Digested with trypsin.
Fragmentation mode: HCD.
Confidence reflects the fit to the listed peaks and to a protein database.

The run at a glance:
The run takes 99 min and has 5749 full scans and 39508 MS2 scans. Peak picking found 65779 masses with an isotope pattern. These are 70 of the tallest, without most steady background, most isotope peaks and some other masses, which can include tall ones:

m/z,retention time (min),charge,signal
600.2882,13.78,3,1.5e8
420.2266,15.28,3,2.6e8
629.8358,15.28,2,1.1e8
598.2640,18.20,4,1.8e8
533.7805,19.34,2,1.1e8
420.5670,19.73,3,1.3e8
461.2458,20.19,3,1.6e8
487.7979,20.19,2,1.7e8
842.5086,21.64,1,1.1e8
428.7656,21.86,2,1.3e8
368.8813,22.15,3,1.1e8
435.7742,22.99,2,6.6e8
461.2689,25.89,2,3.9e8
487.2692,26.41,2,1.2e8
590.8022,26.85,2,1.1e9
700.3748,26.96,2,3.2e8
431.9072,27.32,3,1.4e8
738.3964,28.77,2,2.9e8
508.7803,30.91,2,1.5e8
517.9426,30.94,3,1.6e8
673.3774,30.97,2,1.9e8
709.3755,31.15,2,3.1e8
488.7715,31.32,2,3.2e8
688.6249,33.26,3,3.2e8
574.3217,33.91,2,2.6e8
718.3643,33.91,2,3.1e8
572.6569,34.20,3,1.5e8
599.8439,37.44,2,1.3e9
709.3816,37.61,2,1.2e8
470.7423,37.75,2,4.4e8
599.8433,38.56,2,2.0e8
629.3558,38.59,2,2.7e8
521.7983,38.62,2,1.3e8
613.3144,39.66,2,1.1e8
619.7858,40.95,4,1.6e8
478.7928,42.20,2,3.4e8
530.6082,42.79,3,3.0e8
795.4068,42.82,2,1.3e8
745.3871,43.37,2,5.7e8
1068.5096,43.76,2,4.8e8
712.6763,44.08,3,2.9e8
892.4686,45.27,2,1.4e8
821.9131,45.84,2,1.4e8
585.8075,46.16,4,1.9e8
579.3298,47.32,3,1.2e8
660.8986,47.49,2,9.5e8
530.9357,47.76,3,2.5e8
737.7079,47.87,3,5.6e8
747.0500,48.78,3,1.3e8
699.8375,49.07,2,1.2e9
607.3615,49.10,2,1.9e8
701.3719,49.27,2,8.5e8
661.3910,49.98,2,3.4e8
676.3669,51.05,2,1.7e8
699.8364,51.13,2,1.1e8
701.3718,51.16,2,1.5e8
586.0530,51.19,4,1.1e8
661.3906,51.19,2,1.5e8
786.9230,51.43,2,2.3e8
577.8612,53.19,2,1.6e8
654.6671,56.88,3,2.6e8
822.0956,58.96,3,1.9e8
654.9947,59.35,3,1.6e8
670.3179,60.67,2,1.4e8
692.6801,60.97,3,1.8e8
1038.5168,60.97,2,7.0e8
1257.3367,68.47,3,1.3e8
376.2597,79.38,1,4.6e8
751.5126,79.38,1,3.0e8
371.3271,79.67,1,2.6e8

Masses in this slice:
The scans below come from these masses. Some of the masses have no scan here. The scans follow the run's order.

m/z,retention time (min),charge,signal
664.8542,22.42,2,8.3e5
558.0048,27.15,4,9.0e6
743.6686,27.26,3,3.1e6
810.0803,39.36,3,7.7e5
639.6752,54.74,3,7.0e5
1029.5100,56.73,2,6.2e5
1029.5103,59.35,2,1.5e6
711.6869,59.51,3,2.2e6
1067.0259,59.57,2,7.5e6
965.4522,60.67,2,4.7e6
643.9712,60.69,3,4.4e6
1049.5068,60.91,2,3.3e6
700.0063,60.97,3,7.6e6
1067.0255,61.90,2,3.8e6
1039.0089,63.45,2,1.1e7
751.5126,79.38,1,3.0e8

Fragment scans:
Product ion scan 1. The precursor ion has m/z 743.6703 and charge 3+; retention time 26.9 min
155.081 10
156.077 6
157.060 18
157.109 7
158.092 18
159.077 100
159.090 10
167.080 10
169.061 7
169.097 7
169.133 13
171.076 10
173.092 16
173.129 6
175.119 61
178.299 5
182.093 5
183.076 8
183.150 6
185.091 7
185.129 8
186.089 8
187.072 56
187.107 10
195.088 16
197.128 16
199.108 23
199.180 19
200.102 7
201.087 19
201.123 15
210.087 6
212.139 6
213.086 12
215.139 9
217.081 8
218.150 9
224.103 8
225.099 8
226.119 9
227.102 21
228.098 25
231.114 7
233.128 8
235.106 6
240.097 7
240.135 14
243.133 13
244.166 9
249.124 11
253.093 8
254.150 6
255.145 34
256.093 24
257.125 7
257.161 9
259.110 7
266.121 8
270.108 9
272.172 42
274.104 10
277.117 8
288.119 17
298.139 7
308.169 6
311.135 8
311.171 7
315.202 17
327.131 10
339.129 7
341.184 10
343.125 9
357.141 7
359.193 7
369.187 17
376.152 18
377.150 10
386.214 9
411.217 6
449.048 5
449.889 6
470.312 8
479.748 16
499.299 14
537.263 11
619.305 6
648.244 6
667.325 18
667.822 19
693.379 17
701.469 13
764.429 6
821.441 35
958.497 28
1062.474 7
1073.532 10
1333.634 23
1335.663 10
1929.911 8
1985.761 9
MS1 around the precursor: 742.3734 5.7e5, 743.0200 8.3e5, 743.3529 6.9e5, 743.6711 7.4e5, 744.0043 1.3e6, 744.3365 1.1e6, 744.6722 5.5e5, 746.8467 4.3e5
Sequence: DASSAEFSTPYDHGAGHINPR (near certain)
Fragment ions:
y1-H2O+	157.109
y1-NH3+	158.092
a2+	159.077
b2-H2O+	169.061
internal AE-CO	173.092
y1+	175.119
internal AE-H2O	183.076
internal GAG	186.089
b2+	187.072
internal HG	195.088
internal TP	199.108
internal AE	201.087
internal DH-CO	225.099
internal FS	235.106
internal EF-CO	249.124
internal DH	253.093
y2-NH3+	255.145
b3-H2O+	256.093
internal EF-H2O	259.110
internal SAE-H2O	270.108
y2+	272.172
b3+	274.104
internal EF	277.117
internal SAE	288.119
b4-H2O+	343.125
y3-NH3+	369.187
internal PYD	376.152
y3+	386.214
y8++	411.217
y9++	479.748
y4+	499.299
y10++	537.263
y12++	667.325
y12++ 13C	667.822
y6+	693.379
y8+	821.441
y9+	958.497
y10+	1073.532
y12+	1333.634

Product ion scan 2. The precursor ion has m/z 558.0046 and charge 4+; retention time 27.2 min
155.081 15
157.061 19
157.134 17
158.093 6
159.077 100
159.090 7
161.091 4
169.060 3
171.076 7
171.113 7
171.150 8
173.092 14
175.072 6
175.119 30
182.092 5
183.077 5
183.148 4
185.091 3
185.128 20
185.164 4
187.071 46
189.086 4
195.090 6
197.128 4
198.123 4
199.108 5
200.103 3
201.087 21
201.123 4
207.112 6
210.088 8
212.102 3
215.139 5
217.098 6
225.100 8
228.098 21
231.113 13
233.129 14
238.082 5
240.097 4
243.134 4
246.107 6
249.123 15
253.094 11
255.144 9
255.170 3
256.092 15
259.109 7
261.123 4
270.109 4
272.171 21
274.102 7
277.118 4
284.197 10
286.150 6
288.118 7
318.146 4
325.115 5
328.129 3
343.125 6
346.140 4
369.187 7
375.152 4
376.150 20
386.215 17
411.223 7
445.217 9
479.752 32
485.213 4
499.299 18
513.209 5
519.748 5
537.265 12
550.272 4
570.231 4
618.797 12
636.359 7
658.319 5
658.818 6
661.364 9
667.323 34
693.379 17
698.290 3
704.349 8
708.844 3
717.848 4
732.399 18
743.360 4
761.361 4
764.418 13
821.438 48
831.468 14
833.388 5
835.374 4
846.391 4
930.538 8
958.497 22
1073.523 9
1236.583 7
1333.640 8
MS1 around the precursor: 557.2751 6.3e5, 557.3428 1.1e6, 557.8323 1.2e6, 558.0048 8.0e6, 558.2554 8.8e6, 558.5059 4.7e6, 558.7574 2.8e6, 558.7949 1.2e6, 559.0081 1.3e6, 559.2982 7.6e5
Same neutral mass as scan 1, in a different charge state and at about the same time. Recurring here: that scan's y8+, y8++, y9+, y9++, y10+, y10++, y12+ and y12++.
Sequence: DASSAEFSTPYDHGAGHINPR (near certain)
Fragment ions:
internal SS-H2O	157.061
y1-NH3+	158.093
a2+	159.077
internal ST-CO	161.091
b2-H2O+	169.060
internal ST-H2O	171.076
internal TP-CO	171.113
internal AE-CO	173.092
internal SS	175.072
y1+	175.119
internal AE-H2O	183.077
b2+	187.071
internal ST	189.086
internal TP	199.108
internal AE	201.087
internal NP	212.102
internal DH-CO	225.100
internal PY-CO	233.129
a3+	246.107
internal EF-CO	249.123
internal DH	253.094
y2-NH3+	255.144
b3-H2O+	256.092
internal EF-H2O	259.109
internal PY	261.123
internal SAE-H2O	270.109
y2+	272.171
b3+	274.102
internal EF	277.118
internal SAE	288.118
b4-H2O+	343.125
y3-NH3+	369.187
internal SSAE	375.152
internal PYD	376.150
y3+	386.215
y8++	411.223
y12+++	445.217
y9++	479.752
y4+	499.299
internal PYDH	513.209
y10++	537.265
internal PYDHG	570.231
y11++	618.797
y5+	636.359
y12-H2O++	658.319
y12-H2O++ 13C	658.818
y12++	667.323
y6+	693.379
y13-H2O++	708.844
y13++	717.848
y14++	761.361
y7+	764.418
y8+	821.438
y9+	958.497
y10+	1073.523
y11+	1236.583
y12+	1333.640
Probably co-isolated: AIVVAAQLSSR, charge 2, m/z 557.83; its peaks: b2+ 185.128, b3+ 284.197, y6+ 661.364, y7+ 732.399, y8+ 831.468, y9+ 930.538

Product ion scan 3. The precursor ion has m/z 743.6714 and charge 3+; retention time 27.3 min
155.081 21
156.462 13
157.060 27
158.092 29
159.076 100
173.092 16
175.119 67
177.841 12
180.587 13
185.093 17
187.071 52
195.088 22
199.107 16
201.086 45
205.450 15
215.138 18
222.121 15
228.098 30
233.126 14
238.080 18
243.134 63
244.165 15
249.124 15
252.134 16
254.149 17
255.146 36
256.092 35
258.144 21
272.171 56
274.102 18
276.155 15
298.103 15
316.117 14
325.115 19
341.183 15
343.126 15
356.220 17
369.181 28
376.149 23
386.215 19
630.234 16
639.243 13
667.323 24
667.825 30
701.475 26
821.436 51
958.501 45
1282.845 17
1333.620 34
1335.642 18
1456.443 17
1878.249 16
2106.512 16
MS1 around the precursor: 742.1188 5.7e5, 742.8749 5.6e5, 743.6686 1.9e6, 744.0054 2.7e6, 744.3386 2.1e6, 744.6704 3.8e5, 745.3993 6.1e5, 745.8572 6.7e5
The same neutral mass as scan 2, at another charge and at about the same time. Recurring here: that scan's b2+, b3+, y1+, y2+, y3+, y8+, y9+ and y12++.
Sequence: DASSAEFSTPYDHGAGHINPR (very likely)
Fragment ions:
y1-NH3+	158.092
a2+	159.076
internal AE-CO	173.092
y1+	175.119
b2+	187.071
internal HG	195.088
internal TP	199.107
internal AE	201.086
y2-NH3+	255.146
b3-H2O+	256.092
y2+	272.171
b3+	274.102
b4-H2O+	343.126
internal PYD	376.149
y3+	386.215
y12++	667.323
y12++ 13C	667.825
y8+	821.436
y9+	958.501

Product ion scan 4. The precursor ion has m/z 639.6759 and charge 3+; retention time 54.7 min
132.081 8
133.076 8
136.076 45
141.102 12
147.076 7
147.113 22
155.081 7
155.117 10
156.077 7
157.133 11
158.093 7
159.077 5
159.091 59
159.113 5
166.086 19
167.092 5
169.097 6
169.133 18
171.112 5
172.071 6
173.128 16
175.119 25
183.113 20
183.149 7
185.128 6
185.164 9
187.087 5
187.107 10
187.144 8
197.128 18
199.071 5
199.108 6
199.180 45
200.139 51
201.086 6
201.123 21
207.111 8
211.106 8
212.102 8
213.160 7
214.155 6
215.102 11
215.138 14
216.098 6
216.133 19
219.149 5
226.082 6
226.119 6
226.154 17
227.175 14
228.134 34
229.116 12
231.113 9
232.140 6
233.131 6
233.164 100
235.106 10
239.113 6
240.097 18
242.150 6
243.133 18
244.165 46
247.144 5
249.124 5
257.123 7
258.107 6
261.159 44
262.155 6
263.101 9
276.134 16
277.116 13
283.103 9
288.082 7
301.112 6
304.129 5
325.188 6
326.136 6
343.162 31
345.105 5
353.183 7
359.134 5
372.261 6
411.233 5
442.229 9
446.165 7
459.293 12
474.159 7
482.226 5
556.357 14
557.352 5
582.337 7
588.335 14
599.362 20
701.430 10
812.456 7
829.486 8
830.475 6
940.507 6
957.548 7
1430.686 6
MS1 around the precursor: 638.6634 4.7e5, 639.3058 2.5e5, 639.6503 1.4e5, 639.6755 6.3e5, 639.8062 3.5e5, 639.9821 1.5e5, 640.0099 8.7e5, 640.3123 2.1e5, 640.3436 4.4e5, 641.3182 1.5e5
Sequence: FLIIDDGWQQIESKPK (near certain)
Fragment ions:
y1+	147.113
immonium W	159.091
y2-H2O+	226.154
a2+	233.164
y2+	244.165
b2+	261.159
internal DDG	288.082
internal DGW	359.134
y3+	372.261
internal ESKP	442.229
y4+	459.293
internal DDGW	474.159
y5+	588.335
y6+	701.430
y7-NH3+	812.456
y7+	829.486
y8-NH3+	940.507
y8+	957.548
y12+	1430.686

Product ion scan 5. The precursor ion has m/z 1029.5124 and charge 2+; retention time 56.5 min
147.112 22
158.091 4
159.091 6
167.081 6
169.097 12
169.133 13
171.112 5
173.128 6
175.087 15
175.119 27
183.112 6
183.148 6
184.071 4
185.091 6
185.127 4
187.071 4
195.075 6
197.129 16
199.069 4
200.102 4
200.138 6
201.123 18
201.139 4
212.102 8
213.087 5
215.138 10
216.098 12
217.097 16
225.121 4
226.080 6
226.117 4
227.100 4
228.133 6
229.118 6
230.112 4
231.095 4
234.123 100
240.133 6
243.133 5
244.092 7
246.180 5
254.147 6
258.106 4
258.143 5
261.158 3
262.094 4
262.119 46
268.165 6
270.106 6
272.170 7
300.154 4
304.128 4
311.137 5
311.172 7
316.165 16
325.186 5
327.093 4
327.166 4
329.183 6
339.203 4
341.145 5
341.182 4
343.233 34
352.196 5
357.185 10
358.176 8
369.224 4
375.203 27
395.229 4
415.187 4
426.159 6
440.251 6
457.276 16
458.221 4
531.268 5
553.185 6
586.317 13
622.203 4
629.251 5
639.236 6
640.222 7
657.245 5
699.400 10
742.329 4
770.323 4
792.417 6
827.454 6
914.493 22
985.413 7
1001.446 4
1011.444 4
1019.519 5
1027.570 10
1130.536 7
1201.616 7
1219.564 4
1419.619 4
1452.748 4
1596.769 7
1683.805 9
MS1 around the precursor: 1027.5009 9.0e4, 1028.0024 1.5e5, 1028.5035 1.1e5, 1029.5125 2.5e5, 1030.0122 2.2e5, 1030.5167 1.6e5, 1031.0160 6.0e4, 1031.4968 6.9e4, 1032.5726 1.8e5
Sequence: NFLSGSD[Dehydrated]DNVISQIENPVK (toss-up) or NFLSGSDD[Dehydrated]NVISQIENPVK (toss-up) or NFLSGS[Dehydrated]DDNVISQIENPVK (long shot)
Fragment ions for the leading candidate:
y1+	147.112
internal PV-CO	169.133
internal LS-CO	173.128
internal LS-H2O	183.112
internal PV	197.129
internal LS	201.123
internal NP	212.102
internal IE-CO	215.138
internal SQ	216.098
internal IE-H2O	225.121
internal EN-H2O	226.080
a2+	234.123
internal LSG-H2O	240.133
internal IE	243.133
internal EN	244.092
y2+	246.180
internal LSG	258.143
internal FL	261.158
b2+	262.119
internal NPV	311.172
internal D[Dehydrated]DN	327.093
internal ISQ	329.183
internal ENP	341.145
y3+	343.233
b3-H2O+	357.185
b3-NH3+	358.176
b3+	375.203
internal D[Dehydrated]DNV	426.159
y4-NH3+	440.251
y4+	457.276
internal SQIE	458.221
y5+	586.317
y6+	699.400
y7+	827.454
y8+	914.493
y9+	1027.570
y13+	1452.748
y15+	1596.769
y16+	1683.805

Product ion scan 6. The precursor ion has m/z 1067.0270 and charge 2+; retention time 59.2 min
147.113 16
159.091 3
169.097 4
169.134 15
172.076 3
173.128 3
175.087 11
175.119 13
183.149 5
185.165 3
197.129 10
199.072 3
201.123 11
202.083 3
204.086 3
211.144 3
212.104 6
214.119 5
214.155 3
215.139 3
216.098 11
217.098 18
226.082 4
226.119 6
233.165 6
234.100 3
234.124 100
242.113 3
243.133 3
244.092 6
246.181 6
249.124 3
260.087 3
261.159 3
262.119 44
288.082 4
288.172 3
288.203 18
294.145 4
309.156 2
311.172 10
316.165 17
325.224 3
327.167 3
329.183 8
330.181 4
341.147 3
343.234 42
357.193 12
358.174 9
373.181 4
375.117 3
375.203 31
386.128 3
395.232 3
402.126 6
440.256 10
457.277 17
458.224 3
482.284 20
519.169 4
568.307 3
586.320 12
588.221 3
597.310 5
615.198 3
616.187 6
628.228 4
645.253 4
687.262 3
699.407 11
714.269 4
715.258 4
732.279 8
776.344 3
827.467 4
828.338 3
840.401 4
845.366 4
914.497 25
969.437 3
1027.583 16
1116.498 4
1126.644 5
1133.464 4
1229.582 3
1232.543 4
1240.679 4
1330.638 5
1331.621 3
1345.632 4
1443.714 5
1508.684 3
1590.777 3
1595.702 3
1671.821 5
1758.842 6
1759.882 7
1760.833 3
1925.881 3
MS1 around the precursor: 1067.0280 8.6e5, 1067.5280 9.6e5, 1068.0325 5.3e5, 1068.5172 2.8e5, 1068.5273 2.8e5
Sequence: NFLSGSD[Carbamidomethyl]DNVISQIENPVK (toss-up) or NFLSGSDD[Carbamidomethyl]NVISQIENPVK (long shot)
Fragment ions for the leading candidate:
y1+	147.113
internal PV-CO	169.134
internal LS-CO	173.128
internal PV	197.129
internal LS	201.123
internal NP	212.104
internal NV	214.119
internal IE-CO	215.139
internal SQ	216.098
internal EN-H2O	226.082
internal FL-CO	233.165
a2+	234.124
internal IE	243.133
internal EN	244.092
y2+	246.181
internal SD[Carbamidomethyl]	260.087
internal FL	261.159
b2+	262.119
internal D[Carbamidomethyl]D	288.082
internal NPV	311.172
y3-H2O+	325.224
internal ISQ	329.183
internal ENP	341.147
y3+	343.234
b3-H2O+	357.193
b3-NH3+	358.174
internal SD[Carbamidomethyl]D	375.117
b3+	375.203
internal D[Carbamidomethyl]DN	402.126
y4+	457.277
internal SQIE	458.224
y5-H2O+	568.307
y5+	586.320
y6+	699.407
y7+	827.467
y8+	914.497
y9+	1027.583
y10+	1126.644
y11+	1240.679
y15+	1671.821
y16+	1758.842

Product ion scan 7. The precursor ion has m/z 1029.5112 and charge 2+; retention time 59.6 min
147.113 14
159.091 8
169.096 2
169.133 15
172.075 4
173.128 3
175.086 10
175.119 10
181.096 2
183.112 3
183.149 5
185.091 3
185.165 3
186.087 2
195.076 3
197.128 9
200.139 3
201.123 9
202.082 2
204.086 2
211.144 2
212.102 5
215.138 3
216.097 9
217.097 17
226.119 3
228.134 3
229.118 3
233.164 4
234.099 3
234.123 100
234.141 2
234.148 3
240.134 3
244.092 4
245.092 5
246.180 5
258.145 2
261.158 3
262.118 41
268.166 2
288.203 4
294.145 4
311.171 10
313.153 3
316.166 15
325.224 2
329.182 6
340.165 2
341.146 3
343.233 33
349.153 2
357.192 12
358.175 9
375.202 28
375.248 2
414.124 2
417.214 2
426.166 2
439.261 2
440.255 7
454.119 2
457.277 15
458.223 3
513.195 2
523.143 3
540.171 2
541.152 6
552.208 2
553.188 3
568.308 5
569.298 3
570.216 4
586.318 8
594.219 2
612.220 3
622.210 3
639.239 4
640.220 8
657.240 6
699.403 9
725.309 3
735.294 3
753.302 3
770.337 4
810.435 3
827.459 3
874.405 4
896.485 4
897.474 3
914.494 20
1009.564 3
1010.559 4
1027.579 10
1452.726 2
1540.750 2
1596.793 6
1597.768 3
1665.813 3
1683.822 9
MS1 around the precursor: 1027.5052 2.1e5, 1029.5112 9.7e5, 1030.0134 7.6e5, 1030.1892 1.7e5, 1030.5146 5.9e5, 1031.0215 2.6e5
Sequence: unknown

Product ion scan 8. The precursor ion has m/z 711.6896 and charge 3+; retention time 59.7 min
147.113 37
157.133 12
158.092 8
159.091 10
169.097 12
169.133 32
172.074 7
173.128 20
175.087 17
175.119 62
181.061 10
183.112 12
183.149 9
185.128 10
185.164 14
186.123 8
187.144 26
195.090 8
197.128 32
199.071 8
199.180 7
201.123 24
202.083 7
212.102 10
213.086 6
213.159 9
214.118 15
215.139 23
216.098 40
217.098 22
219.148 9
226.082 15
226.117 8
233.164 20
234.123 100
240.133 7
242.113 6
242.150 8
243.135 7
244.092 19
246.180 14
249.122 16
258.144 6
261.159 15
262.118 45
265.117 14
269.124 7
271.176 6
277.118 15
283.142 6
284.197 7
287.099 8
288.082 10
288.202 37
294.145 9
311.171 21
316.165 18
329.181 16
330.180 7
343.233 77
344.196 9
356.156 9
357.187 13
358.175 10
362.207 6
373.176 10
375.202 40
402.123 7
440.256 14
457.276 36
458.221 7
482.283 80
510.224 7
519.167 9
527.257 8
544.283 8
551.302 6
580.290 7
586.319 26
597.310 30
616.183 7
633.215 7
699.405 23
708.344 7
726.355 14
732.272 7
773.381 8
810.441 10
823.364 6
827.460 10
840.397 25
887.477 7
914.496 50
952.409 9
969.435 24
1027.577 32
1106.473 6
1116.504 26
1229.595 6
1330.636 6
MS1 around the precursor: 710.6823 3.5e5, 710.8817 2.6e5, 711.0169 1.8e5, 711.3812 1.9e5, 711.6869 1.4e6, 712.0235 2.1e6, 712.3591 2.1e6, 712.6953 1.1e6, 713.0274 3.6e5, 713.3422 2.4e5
Sequence: NFLSGSDD[Carbamidomethyl]NVISQIENPVK (long shot) or NFLSGSD[Carbamidomethyl]DNVISQIENPVK (long shot)
Fragment ions for the leading candidate:
y1+	147.113
a2+	234.123
internal LSG-H2O	240.133
y2+	246.180
internal LSG	258.144
b2+	262.118
internal NPV	311.171
internal ISQ	329.181
y3+	343.233
b3-NH3+	358.175
b3+	375.202
internal DD[Carbamidomethyl]N	402.123
y4+	457.276
internal SQIE	458.221
y5+	586.319
y6+	699.405
y7-NH3+	810.441
y7+	827.460
y8+	914.496
y9+	1027.577
b10+	1106.473

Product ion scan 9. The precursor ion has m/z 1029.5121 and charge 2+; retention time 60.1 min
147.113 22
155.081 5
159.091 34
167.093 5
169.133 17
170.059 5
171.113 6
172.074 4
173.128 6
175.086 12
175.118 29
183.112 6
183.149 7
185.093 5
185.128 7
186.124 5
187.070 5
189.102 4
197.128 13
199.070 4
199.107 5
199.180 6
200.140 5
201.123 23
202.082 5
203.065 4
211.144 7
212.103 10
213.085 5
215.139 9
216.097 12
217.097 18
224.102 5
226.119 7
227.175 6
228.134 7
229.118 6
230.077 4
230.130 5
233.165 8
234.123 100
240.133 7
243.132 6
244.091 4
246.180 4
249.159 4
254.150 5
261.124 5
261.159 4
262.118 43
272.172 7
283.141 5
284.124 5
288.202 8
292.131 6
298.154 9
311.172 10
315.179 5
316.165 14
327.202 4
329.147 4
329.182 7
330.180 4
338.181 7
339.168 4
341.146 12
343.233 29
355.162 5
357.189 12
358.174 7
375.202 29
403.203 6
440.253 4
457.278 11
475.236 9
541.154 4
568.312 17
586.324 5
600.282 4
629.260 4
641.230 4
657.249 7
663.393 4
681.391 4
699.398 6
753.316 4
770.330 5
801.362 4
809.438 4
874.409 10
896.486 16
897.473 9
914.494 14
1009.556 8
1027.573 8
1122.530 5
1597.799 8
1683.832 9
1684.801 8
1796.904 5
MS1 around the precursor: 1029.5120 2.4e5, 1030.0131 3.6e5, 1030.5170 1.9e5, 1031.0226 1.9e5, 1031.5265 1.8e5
Sequence: unassigned

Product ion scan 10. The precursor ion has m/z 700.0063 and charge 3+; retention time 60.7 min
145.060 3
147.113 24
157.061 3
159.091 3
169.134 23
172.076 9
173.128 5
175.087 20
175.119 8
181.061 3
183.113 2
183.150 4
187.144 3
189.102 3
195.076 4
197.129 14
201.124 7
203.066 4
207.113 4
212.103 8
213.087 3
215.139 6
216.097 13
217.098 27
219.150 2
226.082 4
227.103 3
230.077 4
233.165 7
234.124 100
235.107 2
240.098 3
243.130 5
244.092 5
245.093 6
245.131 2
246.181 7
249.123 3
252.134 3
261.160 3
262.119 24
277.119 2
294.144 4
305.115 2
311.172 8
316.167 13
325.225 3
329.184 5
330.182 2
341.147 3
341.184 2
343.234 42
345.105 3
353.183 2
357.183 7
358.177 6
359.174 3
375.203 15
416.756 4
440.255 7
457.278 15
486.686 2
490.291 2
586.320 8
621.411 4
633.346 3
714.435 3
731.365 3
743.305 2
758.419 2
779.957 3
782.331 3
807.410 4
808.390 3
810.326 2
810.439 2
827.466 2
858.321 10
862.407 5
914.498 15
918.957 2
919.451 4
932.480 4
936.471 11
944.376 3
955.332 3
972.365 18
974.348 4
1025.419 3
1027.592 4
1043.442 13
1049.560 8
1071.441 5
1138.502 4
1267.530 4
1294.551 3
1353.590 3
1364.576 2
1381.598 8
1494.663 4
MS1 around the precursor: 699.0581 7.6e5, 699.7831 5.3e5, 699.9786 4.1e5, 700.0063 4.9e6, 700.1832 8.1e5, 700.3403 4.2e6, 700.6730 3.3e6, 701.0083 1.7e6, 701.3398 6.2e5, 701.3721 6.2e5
Sequence: NFLSGSDDNVISQIENPVK and a sodium ion in place of a proton (+21.982 Da), position not fixed by the fragments (very likely)
Fragment ions:
internal SG	145.060
y1+	147.113
internal PV-CO	169.134
internal LS-CO	173.128
internal LS-H2O	183.113
internal PV	197.129
internal LS	201.124
internal SD	203.066
internal NP	212.103
internal SQ	216.097
internal EN-H2O	226.082
internal FL-CO	233.165
a2+	234.124
internal EN	244.092
b2-NH3+	245.093
y2+	246.181
internal FL	261.160
b2+	262.119
internal NPV	311.172
y3-H2O+	325.225
internal ISQ	329.184
internal ENP	341.147
y3+	343.234
b3-NH3+	358.177
b3+	375.203
y4-NH3+	440.255
y4+	457.278
y5+	586.320
y7-NH3+	810.439
y7+	827.466
b8+	858.321
y16++	862.407
y8+	914.498
y17++	918.957
y17++ 13C	919.451
a9+	944.376
b9-NH3+	955.332
b9+	972.365
y9+	1027.592
a10+	1043.442
b10+	1071.441
b13-H2O+	1381.598
b14-H2O+	1494.663

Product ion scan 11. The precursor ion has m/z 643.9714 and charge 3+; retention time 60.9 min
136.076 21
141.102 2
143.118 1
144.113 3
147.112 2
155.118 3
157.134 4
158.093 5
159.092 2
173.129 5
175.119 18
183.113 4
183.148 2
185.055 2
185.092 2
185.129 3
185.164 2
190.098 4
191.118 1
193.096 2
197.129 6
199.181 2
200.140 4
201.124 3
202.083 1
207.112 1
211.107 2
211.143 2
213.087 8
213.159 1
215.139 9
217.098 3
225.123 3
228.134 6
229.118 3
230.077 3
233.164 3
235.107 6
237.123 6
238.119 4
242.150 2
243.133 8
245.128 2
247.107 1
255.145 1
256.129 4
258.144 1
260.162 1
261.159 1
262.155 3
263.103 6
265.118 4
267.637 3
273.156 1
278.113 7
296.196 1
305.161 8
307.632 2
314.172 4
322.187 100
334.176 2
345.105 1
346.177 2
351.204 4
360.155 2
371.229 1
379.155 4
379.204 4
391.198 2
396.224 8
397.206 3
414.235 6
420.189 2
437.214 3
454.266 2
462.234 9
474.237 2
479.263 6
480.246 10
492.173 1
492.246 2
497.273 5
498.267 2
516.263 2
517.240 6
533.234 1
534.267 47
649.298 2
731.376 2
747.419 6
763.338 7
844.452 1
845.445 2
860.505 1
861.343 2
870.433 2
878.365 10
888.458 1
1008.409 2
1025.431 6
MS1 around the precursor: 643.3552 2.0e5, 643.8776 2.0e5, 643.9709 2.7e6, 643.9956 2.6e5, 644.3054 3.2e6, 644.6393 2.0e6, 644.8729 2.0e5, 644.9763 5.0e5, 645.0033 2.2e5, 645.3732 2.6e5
Sequence: ELK[Carbamyl]TYNIFDNDPDFR (very likely)
Fragment ions:
immonium Y	136.076
y1-NH3+	158.093
y1+	175.119
internal DP-CO	185.092
internal NI-CO	200.140
internal DN-CO	202.083
internal DP	213.087
a2+	215.139
b2-H2O+	225.123
internal NI	228.134
internal DN	230.077
internal IF-CO	233.164
internal FD-CO	235.107
internal TY-CO	237.123
b2+	243.133
internal TY-H2O	247.107
internal K[Carbamyl]T-H2O	255.145
b4++	258.144
internal IF	261.159
internal FD	263.103
internal TY	265.118
y4++	267.637
internal K[Carbamyl]T	273.156
internal YN	278.113
y2-NH3+	305.161
y2+	322.187
internal DND	345.105
internal PDF	360.155
internal YNI	391.198
b3-H2O+	396.224
b3-NH3+	397.206
b3+	414.235
y3-NH3+	420.189
y3+	437.214
internal FDND	492.173
internal TYNI	492.246
b4-H2O+	497.273
y4-NH3+	517.240
y4+	534.267
y5+	649.298
y6+	763.338
y7-NH3+	861.343
y7+	878.365
y8-NH3+	1008.409
y8+	1025.431

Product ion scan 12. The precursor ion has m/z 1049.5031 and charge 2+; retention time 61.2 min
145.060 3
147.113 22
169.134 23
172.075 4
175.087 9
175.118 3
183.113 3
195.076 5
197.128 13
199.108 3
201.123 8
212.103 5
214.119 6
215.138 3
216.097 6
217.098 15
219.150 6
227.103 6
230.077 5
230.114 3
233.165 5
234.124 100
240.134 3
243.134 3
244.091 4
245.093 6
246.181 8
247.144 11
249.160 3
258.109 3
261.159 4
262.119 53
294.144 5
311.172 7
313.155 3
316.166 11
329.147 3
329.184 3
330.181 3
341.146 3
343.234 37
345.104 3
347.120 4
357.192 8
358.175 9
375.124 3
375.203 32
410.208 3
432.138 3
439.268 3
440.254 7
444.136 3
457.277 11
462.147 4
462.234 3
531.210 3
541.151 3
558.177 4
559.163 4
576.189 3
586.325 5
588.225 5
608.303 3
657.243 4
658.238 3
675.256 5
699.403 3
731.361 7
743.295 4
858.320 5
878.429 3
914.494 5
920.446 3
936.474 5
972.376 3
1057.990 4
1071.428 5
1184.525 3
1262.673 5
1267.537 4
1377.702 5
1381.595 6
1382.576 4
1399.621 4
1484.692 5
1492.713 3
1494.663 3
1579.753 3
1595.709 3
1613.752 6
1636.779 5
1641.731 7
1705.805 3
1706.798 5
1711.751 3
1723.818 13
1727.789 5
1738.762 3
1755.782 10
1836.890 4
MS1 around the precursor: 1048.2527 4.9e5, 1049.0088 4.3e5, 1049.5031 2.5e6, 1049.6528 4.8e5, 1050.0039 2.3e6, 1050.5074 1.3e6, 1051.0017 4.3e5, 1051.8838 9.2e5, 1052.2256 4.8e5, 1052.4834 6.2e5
Same neutral mass as scan 10, at another charge and at about the same time. Shared peaks include that scan's b9+, b10+, y1+, y2+, y3+, y4+, y5+ and y8+.
Sequence: NFLSGSDDNVISQIENPVK, carrying a sodium ion in place of a proton (+21.982 Da) at an undetermined site (very likely)
Fragment ions:
internal SG	145.060
y1+	147.113
internal PV-CO	169.134
internal LS-H2O	183.113
internal PV	197.128
internal LS	201.123
internal NP	212.103
internal NV	214.119
internal IE-CO	215.138
internal SQ	216.097
internal FL-CO	233.165
a2+	234.124
internal IE	243.134
internal EN	244.091
b2-NH3+	245.093
y2+	246.181
internal FL	261.159
b2+	262.119
internal NPV	311.172
internal ISQ	329.184
internal ENP	341.146
y3+	343.234
internal SGSD	347.120
b3-H2O+	357.192
b3-NH3+	358.175
b3+	375.203
y4-H2O+	439.268
y4-NH3+	440.254
y4+	457.277
b4+	462.234
y5+	586.325
y6+	699.403
b8+	858.320
y8+	914.494
b9+	972.376
b10+	1071.428
b11+	1184.525
y12+	1377.702
b13-H2O+	1381.595
b13-NH3+	1382.576
b13+	1399.621
y13+	1492.713
b14-H2O+	1494.663
y14+	1579.753
a15+	1613.752
y15+	1636.779
b15+	1641.731
y16-H2O+	1705.805
y16-NH3+	1706.798
y16+	1723.818
a16+	1727.789
b16-NH3+	1738.762
b16+	1755.782
y17+	1836.890

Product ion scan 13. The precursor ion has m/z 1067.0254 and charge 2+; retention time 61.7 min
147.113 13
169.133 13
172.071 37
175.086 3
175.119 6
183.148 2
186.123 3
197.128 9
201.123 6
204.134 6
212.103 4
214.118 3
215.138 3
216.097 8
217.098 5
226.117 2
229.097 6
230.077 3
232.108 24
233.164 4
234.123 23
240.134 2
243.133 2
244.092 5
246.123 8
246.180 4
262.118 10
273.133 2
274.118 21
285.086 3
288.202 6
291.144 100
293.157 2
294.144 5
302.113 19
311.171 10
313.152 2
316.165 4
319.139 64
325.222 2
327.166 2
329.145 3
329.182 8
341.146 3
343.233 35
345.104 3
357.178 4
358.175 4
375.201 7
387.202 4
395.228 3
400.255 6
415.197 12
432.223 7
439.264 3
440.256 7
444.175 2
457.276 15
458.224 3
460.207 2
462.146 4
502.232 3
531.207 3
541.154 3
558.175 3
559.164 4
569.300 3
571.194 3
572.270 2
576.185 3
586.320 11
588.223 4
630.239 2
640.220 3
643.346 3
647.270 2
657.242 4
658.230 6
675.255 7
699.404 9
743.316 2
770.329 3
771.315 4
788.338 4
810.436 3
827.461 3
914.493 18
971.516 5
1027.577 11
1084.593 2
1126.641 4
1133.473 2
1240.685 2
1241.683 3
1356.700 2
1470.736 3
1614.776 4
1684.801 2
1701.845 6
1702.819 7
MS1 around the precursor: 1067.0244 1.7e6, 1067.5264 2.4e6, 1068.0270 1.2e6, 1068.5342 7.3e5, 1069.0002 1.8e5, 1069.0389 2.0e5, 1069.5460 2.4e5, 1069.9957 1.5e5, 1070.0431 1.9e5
Against scan 10, this peptide measures about 35.04 Da heavier. Recurring here: that scan's y1+, y2+, y3+, y4+, y5+, y7+, y8+ and y9+.
Sequence: [Carbamidomethyl]-NFLSGSDDNVISQIENPVK (likely)
Fragment ions:
y1+	147.113
internal PV-CO	169.133
b1+	172.071
internal NV-CO	186.123
internal PV	197.128
internal LS	201.123
internal NP	212.103
internal NV	214.118
internal IE-CO	215.138
internal SQ	216.097
internal DN	230.077
internal IE	243.133
internal EN	244.092
y2+	246.180
a2+	291.144
b2-NH3+	302.113
internal NPV	311.171
b2+	319.139
y3-H2O+	325.222
internal DNV	329.145
internal ISQ	329.182
internal ENP	341.146
y3+	343.233
internal DDN	345.104
internal IEN	357.178
b3-NH3+	415.197
b3+	432.223
y4-H2O+	439.264
internal DDNV	444.175
y4+	457.276
internal SQIE	458.224
b4-NH3+	502.232
y5+	586.320
y6+	699.404
y7-NH3+	810.436
y7+	827.461
y8+	914.493
y9+	1027.577
y10+	1126.641
y11+	1240.685
y11+ 13C	1241.683
y13+	1470.736
y16-NH3+	1684.801

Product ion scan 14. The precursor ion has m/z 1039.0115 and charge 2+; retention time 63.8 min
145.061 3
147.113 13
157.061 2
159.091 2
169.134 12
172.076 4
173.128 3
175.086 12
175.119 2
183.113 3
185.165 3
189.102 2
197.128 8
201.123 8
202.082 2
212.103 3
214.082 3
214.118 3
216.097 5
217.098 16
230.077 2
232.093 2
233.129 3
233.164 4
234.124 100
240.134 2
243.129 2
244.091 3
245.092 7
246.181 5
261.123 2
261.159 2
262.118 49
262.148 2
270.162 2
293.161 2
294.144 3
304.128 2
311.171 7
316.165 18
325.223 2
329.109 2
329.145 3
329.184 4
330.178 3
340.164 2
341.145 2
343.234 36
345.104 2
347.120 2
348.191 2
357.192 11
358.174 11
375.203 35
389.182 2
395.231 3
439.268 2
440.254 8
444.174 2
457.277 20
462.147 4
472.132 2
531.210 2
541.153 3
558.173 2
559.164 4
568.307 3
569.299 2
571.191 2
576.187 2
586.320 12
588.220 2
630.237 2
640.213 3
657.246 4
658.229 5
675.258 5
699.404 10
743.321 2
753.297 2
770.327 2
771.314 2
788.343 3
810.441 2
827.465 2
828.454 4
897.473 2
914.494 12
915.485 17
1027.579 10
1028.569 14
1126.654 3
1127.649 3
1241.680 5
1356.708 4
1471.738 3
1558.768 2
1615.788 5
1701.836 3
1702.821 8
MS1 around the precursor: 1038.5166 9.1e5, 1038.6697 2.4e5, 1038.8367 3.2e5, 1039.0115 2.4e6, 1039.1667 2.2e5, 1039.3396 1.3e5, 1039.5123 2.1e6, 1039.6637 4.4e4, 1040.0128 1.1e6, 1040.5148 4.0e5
Relative to scan 12, this peptide measures about 20.98 Da lighter. Shared peaks include that scan's b3+, y1+, y2+, y3+, y4+, y5+, y6+ and y8+. Moved by the same mass: scan 12's y12+ to 1356.708, y13+ to 1471.738, y14+ to 1558.768, y15+ to 1615.788, y16+ to 1702.821.
Sequence: NFLSGSDDN[Deamidated]VISQIENPVK (very likely) or NFLSGSDDNVISQ[Deamidated]IENPVK (long shot)
Fragment ions for the leading candidate:
internal SG	145.061
y1+	147.113
internal PV-CO	169.134
internal LS-CO	173.128
internal LS-H2O	183.113
internal PV	197.128
internal LS	201.123
internal NP	212.103
internal SGS-H2O	214.082
internal SQ	216.097
internal SGS	232.093
internal FL-CO	233.164
a2+	234.124
internal EN	244.091
b2-NH3+	245.092
y2+	246.181
internal FL	261.159
b2+	262.118
internal NPV	311.171
y3-H2O+	325.223
internal ISQ	329.184
internal ENP	341.145
y3+	343.234
internal SGSD	347.120
internal FLS	348.191
b3-H2O+	357.192
b3-NH3+	358.174
b3+	375.203
y4-H2O+	439.268
y4-NH3+	440.254
y4+	457.277
y5-H2O+	568.307
y5-NH3+	569.299
y5+	586.320
y6+	699.404
y7-NH3+	810.441
y7+	827.465
y8-NH3+	897.473
y8+	914.494
y9+	1027.579
y10+	1126.654
y10+ 13C	1127.649
y11+	1241.680
y12+	1356.708
y13+	1471.738
y14+	1558.768
y15+	1615.788
y16+	1702.821

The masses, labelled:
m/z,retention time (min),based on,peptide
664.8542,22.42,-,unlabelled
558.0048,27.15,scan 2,DASSAEFSTPYDHGAGHINPR
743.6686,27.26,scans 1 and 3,DASSAEFSTPYDHGAGHINPR
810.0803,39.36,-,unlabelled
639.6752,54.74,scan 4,FLIIDDGWQQIESKPK
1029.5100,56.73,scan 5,NFLSGSD[Dehydrated]DNVISQIENPVK (site uncertain)
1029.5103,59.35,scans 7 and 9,unlabelled
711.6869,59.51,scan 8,NFLSGSDD[Carbamidomethyl]NVISQIENPVK (only a guess)
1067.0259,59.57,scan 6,NFLSGSD[Carbamidomethyl]DNVISQIENPVK (only a guess)
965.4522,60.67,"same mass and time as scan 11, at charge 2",ELK[Carbamyl]TYNIFDNDPDFR
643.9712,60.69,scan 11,ELK[Carbamyl]TYNIFDNDPDFR
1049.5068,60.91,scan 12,"NFLSGSDDNVISQIENPVK and a sodium ion in place of a proton (+21.982 Da), position not fixed by the fragments"
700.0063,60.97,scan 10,NFLSGSDDNVISQIENPVK + a sodium ion in place of a proton (+21.982 Da) (site open)
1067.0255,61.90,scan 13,[Carbamidomethyl]-NFLSGSDDNVISQIENPVK (uncertain)
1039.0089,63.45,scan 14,NFLSGSDDN[Deamidated]VISQIENPVK (site uncertain)
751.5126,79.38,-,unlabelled